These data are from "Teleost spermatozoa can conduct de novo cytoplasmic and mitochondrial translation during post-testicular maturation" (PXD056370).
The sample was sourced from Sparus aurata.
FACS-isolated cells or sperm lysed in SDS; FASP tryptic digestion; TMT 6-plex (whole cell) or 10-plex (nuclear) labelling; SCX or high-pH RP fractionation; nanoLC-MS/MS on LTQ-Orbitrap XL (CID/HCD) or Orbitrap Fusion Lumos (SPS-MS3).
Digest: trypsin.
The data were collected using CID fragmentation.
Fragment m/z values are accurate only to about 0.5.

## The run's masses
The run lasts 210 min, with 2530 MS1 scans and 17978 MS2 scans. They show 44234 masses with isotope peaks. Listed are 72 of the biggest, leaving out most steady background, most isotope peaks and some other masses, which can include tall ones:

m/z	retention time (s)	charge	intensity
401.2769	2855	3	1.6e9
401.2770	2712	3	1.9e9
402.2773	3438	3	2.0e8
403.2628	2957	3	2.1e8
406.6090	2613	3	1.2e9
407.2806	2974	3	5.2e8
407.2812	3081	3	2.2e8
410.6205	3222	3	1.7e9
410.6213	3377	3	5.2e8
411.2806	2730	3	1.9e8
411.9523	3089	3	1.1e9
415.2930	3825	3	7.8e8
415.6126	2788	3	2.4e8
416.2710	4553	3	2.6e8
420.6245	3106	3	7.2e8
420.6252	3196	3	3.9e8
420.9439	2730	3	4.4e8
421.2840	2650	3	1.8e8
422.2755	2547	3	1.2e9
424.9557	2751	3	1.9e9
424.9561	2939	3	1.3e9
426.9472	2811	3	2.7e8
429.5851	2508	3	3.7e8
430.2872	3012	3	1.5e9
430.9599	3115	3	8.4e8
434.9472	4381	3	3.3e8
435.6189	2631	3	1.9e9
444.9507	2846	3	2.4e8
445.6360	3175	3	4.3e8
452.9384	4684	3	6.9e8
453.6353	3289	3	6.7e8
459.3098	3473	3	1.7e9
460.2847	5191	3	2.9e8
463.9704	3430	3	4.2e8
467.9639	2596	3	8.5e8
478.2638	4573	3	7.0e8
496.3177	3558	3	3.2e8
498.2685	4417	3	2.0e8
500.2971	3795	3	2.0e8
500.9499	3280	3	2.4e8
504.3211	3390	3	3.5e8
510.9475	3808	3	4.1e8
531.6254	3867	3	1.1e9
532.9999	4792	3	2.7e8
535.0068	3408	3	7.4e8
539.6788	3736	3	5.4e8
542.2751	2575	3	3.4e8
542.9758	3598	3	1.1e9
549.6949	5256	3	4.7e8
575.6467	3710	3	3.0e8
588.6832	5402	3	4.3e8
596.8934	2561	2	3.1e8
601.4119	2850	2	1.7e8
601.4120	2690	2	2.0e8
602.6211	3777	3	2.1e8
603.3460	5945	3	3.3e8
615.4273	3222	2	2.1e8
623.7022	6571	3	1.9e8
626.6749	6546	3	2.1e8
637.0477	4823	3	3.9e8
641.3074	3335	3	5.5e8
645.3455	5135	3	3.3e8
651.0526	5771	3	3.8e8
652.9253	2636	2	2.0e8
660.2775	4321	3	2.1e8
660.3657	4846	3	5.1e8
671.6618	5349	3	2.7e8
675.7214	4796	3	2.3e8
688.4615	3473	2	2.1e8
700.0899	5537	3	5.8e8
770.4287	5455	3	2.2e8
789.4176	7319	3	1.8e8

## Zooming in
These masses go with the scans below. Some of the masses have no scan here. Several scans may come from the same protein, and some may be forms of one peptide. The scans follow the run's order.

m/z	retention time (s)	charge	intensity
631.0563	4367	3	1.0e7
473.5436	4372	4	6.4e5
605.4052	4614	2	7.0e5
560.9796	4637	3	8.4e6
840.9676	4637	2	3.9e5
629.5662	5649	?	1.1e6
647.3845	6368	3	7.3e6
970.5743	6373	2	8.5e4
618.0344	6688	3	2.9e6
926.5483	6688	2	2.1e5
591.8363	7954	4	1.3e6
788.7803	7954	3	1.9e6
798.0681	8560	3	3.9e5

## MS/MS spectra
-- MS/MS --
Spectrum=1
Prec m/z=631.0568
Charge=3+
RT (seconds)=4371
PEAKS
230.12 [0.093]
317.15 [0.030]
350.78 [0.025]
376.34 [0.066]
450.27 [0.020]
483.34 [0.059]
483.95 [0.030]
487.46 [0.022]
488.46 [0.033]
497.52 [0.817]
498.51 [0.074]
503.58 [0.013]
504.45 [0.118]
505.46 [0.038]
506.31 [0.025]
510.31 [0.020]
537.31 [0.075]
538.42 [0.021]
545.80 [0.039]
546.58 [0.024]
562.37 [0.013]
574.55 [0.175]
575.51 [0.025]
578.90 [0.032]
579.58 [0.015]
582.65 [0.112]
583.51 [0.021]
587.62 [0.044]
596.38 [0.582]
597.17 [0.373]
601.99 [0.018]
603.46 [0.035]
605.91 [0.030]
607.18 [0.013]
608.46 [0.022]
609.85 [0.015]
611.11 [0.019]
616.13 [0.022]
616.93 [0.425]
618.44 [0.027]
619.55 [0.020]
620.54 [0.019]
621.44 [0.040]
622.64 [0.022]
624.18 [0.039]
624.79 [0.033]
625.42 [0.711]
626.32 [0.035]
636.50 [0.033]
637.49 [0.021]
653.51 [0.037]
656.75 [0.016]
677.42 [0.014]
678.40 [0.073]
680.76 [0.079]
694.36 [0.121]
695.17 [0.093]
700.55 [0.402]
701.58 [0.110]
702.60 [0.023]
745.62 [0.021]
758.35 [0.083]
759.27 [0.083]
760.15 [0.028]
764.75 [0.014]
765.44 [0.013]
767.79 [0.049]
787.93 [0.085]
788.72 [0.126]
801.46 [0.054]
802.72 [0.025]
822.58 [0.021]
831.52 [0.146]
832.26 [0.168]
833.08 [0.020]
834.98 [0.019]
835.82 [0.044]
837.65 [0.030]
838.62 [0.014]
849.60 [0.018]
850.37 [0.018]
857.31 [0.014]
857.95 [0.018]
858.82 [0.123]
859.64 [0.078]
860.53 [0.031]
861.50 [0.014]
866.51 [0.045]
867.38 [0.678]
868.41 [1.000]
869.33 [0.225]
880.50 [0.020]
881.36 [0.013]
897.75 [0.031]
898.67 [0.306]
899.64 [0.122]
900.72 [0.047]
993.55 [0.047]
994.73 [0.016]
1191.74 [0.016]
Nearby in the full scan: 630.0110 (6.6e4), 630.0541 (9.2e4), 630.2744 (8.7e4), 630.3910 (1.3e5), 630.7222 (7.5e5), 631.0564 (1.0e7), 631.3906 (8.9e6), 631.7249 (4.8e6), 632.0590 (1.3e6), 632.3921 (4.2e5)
Ranked matches:
- [TMT6plex]-SGYVK[TMT6plex]PTPVQK[TMT6plex] (99%)
Source protein: RNA helicase (DDX4, A0A671UF64)
Peaks accounted for: 317.15: b1+ | 376.34: y1+ | 497.52: b5++ | 504.45: y2+ | 505.46: y2+ iso1 | 537.31: b3+ | 538.42: b3+ iso1 | 596.38: b7++ | 603.46: y3+ | 618.44: b4-H2O+ | 625.42: precursor-H2O+++ | 636.50: b4+ | 694.36: b9++ | 700.55: y4+ | 701.58: y4+ iso1 | 758.35: b10++ | 787.93: y10++ | 801.46: y5+ | 898.67: y6+ | 899.64: y6+ iso1

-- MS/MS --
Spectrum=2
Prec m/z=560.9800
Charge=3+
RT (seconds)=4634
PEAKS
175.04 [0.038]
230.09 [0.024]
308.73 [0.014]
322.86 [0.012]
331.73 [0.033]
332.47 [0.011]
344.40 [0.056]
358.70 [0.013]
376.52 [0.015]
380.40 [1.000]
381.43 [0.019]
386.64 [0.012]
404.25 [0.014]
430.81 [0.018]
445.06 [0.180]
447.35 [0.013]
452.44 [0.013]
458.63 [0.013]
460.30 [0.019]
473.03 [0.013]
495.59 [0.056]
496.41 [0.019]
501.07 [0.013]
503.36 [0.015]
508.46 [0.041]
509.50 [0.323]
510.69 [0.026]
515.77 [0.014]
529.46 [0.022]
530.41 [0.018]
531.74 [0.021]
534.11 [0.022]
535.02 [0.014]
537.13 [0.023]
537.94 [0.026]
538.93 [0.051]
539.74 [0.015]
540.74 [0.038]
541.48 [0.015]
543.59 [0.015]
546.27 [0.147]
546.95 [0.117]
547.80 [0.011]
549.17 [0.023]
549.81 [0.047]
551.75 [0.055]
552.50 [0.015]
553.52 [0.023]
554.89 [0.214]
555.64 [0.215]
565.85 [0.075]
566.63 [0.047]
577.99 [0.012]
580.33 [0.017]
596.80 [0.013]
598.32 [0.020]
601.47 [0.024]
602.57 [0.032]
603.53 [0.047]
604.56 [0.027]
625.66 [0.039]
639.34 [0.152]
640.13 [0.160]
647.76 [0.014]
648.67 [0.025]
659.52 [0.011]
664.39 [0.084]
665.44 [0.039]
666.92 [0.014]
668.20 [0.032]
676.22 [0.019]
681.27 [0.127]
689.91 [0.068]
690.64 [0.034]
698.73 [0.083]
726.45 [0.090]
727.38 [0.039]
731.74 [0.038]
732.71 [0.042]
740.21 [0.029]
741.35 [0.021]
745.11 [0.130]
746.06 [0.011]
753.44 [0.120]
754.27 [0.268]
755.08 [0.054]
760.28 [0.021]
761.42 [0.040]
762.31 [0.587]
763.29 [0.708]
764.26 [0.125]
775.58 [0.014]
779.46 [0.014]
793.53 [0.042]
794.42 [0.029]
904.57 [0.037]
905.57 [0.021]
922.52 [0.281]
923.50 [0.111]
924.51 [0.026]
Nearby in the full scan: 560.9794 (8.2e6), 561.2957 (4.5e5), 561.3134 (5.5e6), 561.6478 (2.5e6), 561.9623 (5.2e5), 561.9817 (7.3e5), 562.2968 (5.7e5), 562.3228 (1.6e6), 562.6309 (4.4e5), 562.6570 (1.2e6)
Ranked matches:
- [TMT6plex]-GK[TMT6plex]DEELFTQR (99%)
Source protein: RNA helicase (DDX4, A0A671UF64)
Peaks accounted for: 175.04: y1+ | 380.40: b3++ | 445.06: b4++ | 509.50: b5++ | 565.85: b6++ | 639.34: b7++ | 664.39: y5+ | 665.44: y5+ iso1 | 681.27: b8-H2O++ or b8-NH3++ | 745.11: b9-H2O++ | 754.27: b9++ | 793.53: y6+ | 922.52: y7+ | 923.50: y7+ iso1

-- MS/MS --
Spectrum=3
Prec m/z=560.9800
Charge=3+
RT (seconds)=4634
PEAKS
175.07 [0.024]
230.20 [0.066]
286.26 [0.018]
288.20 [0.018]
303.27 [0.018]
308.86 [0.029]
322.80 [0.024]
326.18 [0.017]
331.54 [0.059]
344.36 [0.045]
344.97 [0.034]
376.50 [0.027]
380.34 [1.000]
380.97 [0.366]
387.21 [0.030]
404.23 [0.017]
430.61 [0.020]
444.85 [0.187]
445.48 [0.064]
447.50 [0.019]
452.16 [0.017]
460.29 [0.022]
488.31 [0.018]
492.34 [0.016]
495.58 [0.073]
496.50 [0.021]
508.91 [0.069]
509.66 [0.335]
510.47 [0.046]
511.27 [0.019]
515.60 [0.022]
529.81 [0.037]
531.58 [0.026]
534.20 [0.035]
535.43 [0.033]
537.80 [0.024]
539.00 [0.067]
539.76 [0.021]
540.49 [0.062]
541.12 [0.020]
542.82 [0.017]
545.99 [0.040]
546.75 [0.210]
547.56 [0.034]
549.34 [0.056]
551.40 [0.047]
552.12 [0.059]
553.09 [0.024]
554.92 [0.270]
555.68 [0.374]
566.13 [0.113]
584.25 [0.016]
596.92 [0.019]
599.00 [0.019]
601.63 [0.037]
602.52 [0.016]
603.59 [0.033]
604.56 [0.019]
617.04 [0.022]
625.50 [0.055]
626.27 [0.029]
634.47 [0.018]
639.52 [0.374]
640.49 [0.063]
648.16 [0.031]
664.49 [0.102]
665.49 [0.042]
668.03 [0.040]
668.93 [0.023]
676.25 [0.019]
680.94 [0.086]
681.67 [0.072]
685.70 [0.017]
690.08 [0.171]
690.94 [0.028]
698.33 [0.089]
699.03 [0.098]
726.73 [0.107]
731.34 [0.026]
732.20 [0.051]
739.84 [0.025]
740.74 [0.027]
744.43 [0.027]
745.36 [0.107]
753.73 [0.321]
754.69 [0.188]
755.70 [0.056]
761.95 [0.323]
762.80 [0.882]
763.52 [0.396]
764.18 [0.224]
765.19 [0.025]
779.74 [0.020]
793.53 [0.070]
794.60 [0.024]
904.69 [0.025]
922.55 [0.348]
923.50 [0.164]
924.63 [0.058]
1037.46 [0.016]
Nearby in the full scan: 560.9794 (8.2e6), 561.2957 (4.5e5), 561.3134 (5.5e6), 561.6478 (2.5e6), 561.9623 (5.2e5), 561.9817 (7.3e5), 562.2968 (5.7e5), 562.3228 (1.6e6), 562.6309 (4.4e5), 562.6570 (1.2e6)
The same precursor as scan 2 and at about the same time. The peaks in common include scan 2's b4++, b5++, b6++, b7++, y1+, y5+, y6+ and y7+.
Ranked matches:
- [TMT6plex]-GK[TMT6plex]DEELFTQR (99%)
Source protein: RNA helicase (DDX4, A0A671UF64)
Peaks accounted for: 175.07: y1+ | 380.34: b3++ | 444.85: b4++ | 509.66: b5++ | 551.40: y4+ | 554.92: precursor-H2O+++ | 566.13: b6++ | 639.52: b7++ | 664.49: y5+ | 665.49: y5+ iso1 | 680.94: b8-H2O++ | 690.08: b8++ | 698.33: y9++ | 745.36: b9-NH3++ or b9-H2O++ | 753.73: b9++ | 793.53: y6+ | 794.60: y6+ iso1 | 922.55: y7+ | 923.50: y7+ iso1

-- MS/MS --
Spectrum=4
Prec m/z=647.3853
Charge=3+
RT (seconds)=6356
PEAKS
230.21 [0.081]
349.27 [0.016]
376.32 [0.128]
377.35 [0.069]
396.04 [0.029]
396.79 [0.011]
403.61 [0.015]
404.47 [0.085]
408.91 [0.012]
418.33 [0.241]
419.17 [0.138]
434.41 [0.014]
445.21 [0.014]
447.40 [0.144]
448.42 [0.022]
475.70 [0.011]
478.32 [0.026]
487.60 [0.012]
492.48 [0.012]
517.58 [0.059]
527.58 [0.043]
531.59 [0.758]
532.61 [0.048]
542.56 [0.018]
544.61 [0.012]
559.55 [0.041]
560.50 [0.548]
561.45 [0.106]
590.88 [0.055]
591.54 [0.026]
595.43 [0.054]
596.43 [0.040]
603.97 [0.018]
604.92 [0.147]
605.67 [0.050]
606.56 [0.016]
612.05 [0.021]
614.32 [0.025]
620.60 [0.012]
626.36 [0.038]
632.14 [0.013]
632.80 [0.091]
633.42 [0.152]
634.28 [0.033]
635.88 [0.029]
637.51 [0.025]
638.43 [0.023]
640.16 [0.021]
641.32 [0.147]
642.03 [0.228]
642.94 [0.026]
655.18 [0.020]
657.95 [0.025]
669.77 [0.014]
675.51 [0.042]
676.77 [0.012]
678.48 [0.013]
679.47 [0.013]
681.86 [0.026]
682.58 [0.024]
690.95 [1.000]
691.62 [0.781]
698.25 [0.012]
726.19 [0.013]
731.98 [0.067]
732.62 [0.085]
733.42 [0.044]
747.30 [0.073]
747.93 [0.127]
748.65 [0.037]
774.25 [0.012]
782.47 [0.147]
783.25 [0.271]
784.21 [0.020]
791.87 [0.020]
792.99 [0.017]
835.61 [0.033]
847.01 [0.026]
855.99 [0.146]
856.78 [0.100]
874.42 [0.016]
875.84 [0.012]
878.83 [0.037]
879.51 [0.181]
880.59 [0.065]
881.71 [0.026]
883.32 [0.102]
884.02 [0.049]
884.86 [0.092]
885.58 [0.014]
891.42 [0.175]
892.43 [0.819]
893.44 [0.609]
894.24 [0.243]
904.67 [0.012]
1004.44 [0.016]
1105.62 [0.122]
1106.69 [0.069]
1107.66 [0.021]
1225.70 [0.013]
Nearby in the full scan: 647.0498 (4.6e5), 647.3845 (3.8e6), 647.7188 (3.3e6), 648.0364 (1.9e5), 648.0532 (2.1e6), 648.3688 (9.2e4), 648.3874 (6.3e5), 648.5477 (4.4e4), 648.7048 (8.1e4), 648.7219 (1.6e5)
Ranked matches:
- [TMT6plex]-FTK[TMT6plex]PEFGDLAK[TMT6plex] (99%)
Source protein: PRA1 family protein (ARL6IP5, A0A671UBX2)
Peaks accounted for: 376.32: y1+ | 418.33: b3++ | 447.40: y2+ | 448.42: y2+ iso1 | 478.32: b2+ | 531.59: b5++ | 560.50: y3+ | 561.45: y3+ iso1 | 604.92: b6++ | 633.42: b7++ | 675.51: y4+ | 690.95: b8++ | 731.98: y9++ | 782.47: y10++ | 783.25: b10++ | 835.61: b3+ | 879.51: y6+ | 880.59: y6+ iso1 | 1105.62: y8+ | 1106.69: y8+ iso1

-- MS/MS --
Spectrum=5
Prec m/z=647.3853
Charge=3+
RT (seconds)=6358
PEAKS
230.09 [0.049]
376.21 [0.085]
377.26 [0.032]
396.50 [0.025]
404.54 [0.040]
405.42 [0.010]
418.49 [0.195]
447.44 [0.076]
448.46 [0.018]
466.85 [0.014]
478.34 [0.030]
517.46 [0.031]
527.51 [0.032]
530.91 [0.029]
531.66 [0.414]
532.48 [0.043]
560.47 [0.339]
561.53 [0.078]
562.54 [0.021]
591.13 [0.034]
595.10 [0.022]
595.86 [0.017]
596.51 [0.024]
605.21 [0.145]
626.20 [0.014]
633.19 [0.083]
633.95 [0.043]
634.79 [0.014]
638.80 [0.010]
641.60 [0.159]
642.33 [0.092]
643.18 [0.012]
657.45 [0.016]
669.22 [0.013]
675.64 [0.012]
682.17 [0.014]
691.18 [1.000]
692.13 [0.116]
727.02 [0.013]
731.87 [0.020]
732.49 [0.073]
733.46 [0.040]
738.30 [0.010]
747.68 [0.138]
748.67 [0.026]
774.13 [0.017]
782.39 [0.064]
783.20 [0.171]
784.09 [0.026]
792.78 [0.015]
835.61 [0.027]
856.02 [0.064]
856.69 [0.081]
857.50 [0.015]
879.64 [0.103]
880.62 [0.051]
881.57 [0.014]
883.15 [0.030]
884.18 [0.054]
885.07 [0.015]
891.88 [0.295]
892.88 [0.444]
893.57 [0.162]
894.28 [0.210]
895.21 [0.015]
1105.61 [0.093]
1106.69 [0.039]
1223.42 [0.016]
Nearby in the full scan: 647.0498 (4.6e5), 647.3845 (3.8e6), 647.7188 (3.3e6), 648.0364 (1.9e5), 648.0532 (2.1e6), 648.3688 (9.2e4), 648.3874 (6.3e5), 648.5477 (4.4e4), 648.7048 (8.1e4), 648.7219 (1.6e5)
The same precursor as scan 4 and at about the same time. Shared peaks include that scan's b8++, b10++, y1+, y2+, y3+, y6+, y8+ and y10++.
Ranked matches:
- [TMT6plex]-FTK[TMT6plex]PEFGDLAK[TMT6plex] (99%)
Source protein: PRA1 family protein (ARL6IP5, A0A671UBX2)
Peaks accounted for: 376.21: y1+ | 418.49: b3++ | 447.44: y2+ | 448.46: y2+ iso1 | 478.34: b2+ | 531.66: b5++ | 560.47: y3+ | 561.53: y3+ iso1 | 605.21: b6++ | 633.19: b7++ | 641.60: precursor-H2O+++ | 691.18: b8++ | 732.49: y5+ | 733.46: y5+ iso1 | 747.68: b9++ | 782.39: y10++ | 783.20: b10++ | 835.61: b3+ | 879.64: y6+ | 880.62: y6+ iso1 | 1105.61: y8+ | 1106.69: y8+ iso1

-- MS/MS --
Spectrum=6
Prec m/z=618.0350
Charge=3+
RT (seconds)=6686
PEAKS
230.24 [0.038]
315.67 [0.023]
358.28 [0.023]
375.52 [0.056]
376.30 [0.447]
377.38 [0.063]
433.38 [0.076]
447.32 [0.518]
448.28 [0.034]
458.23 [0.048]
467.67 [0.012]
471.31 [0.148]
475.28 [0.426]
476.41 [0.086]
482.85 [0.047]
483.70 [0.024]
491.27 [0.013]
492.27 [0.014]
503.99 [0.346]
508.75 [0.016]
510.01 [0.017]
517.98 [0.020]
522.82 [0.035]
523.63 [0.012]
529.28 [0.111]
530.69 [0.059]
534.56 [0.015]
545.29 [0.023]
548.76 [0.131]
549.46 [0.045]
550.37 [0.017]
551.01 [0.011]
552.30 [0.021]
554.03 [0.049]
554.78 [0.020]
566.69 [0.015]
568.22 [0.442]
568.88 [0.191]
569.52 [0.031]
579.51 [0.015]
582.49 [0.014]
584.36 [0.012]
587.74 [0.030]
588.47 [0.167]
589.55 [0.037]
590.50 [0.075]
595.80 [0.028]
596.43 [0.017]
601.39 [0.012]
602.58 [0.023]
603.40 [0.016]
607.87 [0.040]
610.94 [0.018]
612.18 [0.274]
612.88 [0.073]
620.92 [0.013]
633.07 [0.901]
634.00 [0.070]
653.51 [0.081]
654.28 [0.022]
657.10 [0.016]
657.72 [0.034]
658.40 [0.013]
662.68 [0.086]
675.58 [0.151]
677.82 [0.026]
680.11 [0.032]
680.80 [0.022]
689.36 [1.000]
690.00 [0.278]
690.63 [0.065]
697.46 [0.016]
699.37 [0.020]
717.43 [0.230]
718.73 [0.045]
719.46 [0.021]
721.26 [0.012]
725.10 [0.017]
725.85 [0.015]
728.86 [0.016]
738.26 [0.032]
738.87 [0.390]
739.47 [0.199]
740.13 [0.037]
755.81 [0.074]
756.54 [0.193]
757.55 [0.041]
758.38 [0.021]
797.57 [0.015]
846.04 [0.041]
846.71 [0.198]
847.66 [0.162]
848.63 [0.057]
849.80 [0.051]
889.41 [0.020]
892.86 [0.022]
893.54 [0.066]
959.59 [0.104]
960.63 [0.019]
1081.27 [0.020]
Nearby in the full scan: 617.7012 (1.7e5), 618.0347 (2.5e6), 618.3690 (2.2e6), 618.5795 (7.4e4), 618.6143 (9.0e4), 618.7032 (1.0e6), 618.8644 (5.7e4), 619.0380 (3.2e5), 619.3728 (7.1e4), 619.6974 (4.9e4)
Ranked matches:
- [TMT6plex]-LADQVHLEELVK[TMT6plex] (99%)
Source protein: Xaa-Pro dipeptidase (PEPD, A0A671XC45)
Peaks accounted for: 358.28: y1-H2O+ | 376.30: y1+ | 377.38: y1+ iso1 | 447.32: b6++ | 471.31: y6-H2O++ | 475.28: y2+ | 476.41: y2+ iso1 | 503.99: b7++ | 529.28: b3+ | 548.76: y7++ | 568.22: b8++ | 588.47: y3+ | 589.55: y3+ iso1 | 612.18: precursor-H2O+++ | 633.07: b9++ | 653.51: y9-H2O++ | 662.68: y9++ | 689.36: b10++ | 717.43: y4+ | 738.87: b11++ | 756.54: b5+ | 757.55: b5+ iso1 | 846.71: y5+ | 893.54: b6+ | 959.59: y6+ | 960.63: y6+ iso1

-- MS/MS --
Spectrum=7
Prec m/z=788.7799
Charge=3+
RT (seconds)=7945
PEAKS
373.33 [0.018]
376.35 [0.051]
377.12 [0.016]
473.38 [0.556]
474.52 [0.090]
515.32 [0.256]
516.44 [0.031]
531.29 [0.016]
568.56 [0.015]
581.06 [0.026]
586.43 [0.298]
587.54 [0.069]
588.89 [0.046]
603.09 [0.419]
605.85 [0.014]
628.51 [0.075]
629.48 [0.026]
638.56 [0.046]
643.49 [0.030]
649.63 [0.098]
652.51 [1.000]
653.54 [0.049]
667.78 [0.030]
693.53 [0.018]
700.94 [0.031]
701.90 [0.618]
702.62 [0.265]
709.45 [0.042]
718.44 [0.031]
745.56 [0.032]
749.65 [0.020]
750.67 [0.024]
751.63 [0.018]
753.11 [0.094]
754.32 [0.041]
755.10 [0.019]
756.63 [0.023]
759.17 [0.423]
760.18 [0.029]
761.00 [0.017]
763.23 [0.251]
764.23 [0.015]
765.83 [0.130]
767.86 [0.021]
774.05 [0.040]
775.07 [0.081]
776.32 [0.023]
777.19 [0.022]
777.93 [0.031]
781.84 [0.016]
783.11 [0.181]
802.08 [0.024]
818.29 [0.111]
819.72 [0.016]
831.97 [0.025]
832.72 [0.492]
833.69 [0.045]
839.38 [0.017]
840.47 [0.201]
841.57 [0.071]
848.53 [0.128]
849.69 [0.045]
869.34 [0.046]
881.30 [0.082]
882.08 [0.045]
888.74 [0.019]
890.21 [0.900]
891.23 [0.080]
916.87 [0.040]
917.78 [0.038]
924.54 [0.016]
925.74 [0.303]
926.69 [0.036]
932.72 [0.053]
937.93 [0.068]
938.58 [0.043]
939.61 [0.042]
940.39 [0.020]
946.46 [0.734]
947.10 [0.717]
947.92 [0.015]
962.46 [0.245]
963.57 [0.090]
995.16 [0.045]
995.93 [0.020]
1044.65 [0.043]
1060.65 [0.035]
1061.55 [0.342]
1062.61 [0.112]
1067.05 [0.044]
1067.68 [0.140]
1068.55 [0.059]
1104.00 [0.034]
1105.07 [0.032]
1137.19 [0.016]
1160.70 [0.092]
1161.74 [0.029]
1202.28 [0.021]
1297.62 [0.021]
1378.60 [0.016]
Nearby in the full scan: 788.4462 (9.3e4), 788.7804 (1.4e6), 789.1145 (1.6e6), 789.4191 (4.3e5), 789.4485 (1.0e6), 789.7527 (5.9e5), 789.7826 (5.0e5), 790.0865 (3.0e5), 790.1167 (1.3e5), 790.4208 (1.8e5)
Ranked matches:
- [TMT6plex]-GLDIPDVQHVVNFDLPK[TMT6plex] (99%)
Source protein: RNA helicase (DDX4, A0A671UF64)
Peaks accounted for: 376.35: y1+ | 473.38: y2+ | 474.52: y2+ iso1 | 515.32: b3+ | 516.44: b3+ iso1 | 581.06: y8++ | 586.43: y3+ | 587.54: y3+ iso1 | 603.09: b9++ | 628.51: b4+ | 629.48: b4+ iso1 | 649.63: y9++ | 652.51: b10++ | 701.90: b11++ | 759.17: b12++ | 763.23: y11++ | 783.11: precursor-H2O+++ | 832.72: b13++ | 840.47: b6+ | 841.57: b6+ iso1 | 848.53: y5+ | 849.69: y5+ iso1 | 881.30: b14-H2O++ or b14-NH3++ | 890.21: b14++ | 925.74: y14++ | 946.46: b15++ | 962.46: y6+ | 963.57: y6+ iso1 | 995.16: b16++ | 1044.65: y7-NH3+ | 1061.55: y7+ | 1062.61: y7+ iso1 | 1067.68: b8+ | 1068.55: b8+ iso1 | 1160.70: y8+ | 1161.74: y8+ iso1

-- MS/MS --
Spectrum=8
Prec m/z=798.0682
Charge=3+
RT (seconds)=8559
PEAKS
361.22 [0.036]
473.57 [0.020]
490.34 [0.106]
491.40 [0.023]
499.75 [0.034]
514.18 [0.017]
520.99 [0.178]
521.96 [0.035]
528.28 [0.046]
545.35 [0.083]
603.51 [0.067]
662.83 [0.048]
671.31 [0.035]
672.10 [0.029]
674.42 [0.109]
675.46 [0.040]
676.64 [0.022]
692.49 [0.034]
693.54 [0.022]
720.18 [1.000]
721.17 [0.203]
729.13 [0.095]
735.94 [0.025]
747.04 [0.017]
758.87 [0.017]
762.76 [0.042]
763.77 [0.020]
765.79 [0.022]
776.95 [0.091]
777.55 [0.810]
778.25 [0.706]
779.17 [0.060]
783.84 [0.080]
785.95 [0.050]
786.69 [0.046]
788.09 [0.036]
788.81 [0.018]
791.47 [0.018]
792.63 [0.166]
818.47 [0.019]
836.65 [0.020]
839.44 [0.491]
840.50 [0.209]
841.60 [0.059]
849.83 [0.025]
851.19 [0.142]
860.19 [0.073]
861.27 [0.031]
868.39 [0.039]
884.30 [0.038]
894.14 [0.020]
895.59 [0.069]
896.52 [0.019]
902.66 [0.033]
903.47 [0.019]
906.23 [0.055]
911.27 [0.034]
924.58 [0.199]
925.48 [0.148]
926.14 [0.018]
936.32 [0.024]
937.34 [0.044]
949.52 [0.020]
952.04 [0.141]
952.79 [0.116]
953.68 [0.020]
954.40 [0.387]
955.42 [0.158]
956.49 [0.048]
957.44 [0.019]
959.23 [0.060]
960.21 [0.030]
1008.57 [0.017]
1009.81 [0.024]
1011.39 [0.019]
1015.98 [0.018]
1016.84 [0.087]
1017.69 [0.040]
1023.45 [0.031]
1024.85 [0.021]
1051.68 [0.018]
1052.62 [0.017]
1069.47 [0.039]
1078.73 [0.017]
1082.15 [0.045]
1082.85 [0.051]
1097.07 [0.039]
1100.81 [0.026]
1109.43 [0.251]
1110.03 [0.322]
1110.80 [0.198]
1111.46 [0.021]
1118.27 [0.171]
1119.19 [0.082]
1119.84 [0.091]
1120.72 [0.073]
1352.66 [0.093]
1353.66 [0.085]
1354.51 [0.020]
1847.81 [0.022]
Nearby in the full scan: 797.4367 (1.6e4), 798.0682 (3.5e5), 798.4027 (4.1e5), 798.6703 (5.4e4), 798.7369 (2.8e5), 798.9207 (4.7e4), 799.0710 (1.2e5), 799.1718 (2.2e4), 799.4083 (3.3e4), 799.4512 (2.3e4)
Ranked matches:
- [TMT6plex]-MELAPLRPWDDFFPGTDR (99%)
Source protein: PRA1 family protein (ARL6IP5, A0A671UBX2)
Peaks accounted for: 361.22: b1+ | 490.34: b2+ | 491.40: b2+ iso1 | 520.99: b7++ | 528.28: y5-NH3+ | 545.35: y5+ | 603.51: b3+ | 674.42: b4+ | 675.46: b4+ iso1 | 692.49: y6+ | 720.18: b10++ | 777.55: b11++ | 839.44: y7+ | 840.50: y7+ iso1 | 851.19: b12++ or y14-H2O++ | 860.19: y14++ | 895.59: y15++ | 924.58: b13++ | 952.04: y16++ | 954.40: y8+ | 955.42: y8+ iso1 | 1016.84: y17++ | 1069.47: y9+ | 1110.03: b17++ | 1352.66: y11+ | 1353.66: y11+ iso1

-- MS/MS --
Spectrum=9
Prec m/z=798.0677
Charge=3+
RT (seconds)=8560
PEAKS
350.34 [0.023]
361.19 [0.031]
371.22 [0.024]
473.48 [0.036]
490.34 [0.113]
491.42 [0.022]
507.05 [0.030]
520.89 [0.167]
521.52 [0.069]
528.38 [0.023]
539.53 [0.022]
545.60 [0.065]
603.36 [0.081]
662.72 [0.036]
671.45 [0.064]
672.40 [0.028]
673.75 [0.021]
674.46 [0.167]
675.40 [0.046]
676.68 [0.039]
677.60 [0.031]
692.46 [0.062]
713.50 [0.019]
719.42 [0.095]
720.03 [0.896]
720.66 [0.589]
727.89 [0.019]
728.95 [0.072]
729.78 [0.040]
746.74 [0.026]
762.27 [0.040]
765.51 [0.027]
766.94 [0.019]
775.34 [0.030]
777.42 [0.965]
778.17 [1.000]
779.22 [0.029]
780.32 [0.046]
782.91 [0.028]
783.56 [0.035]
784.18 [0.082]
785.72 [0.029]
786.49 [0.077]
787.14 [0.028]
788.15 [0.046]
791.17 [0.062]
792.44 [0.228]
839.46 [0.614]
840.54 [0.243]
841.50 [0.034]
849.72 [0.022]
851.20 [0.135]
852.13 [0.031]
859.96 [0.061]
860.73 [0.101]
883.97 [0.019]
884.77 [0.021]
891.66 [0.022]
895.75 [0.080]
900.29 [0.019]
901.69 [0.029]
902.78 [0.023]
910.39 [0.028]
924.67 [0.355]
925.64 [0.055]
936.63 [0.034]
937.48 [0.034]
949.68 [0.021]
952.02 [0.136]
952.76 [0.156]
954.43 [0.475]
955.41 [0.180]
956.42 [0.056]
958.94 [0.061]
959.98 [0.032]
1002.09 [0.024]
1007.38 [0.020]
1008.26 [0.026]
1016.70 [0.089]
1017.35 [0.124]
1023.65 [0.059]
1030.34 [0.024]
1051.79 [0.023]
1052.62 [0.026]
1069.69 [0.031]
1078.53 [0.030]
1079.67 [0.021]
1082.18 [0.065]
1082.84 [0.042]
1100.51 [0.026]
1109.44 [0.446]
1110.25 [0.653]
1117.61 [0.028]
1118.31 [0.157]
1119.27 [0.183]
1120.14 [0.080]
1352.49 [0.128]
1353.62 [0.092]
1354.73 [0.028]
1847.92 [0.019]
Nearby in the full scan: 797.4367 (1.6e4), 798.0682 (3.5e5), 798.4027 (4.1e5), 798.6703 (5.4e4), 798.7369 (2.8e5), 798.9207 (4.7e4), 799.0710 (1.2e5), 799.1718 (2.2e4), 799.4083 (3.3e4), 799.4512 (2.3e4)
The same precursor as scan 8 and at about the same time. Shared peaks include scan 8's b11++, b13++, y6+, y7+, y8+, y14++, y16++ and y17++.
Ranked matches:
- [TMT6plex]-MELAPLRPWDDFFPGTDR (99%)
Source protein: PRA1 family protein (ARL6IP5, A0A671UBX2)
Peaks accounted for: 361.19: b1+ | 490.34: b2+ | 491.42: b2+ iso1 | 520.89: b7++ | 603.36: b3+ | 674.46: b4+ | 692.46: y6+ | 720.03: b10++ | 777.42: b11++ | 792.44: precursor-H2O+++ | 839.46: y7+ | 840.54: y7+ iso1 | 851.20: b12++ or y14-H2O++ | 859.96: y14++ | 924.67: b13++ | 952.02: y16++ | 954.43: y8+ | 955.41: y8+ iso1 | 1016.70: y17++ | 1023.65: b7-NH3+ | 1109.44: b17++ | 1847.92: b13+

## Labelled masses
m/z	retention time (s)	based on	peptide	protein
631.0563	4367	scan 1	[TMT6plex]-SGYVK[TMT6plex]PTPVQK[TMT6plex]	DDX4
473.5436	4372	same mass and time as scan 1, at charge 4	[TMT6plex]-SGYVK[TMT6plex]PTPVQK[TMT6plex]	DDX4
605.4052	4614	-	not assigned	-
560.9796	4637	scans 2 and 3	[TMT6plex]-GK[TMT6plex]DEELFTQR	DDX4
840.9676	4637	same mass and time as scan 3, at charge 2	[TMT6plex]-GK[TMT6plex]DEELFTQR	DDX4
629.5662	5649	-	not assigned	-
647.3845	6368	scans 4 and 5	[TMT6plex]-FTK[TMT6plex]PEFGDLAK[TMT6plex]	ARL6IP5
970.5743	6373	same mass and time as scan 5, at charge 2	[TMT6plex]-FTK[TMT6plex]PEFGDLAK[TMT6plex]	ARL6IP5
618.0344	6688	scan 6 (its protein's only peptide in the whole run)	[TMT6plex]-LADQVHLEELVK[TMT6plex]	PEPD (rests on one peptide)
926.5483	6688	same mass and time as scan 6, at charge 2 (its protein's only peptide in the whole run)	[TMT6plex]-LADQVHLEELVK[TMT6plex]	PEPD (rests on one peptide)
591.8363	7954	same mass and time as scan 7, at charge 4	[TMT6plex]-GLDIPDVQHVVNFDLPK[TMT6plex]	DDX4
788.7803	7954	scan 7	[TMT6plex]-GLDIPDVQHVVNFDLPK[TMT6plex]	DDX4
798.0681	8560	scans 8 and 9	[TMT6plex]-MELAPLRPWDDFFPGTDR	ARL6IP5

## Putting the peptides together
- Scans 1, 2, 3 and 7: 3 peptides of RNA helicase (DDX4, A0A671UF64). These scans cover residues 132-141, 219-229 and 516-532 of its 636 residues.
- Scans 4, 5, 8 and 9: 2 peptides of PRA1 family protein (ARL6IP5, A0A671UBX2). These scans cover residues 75-103 of its 262 residues.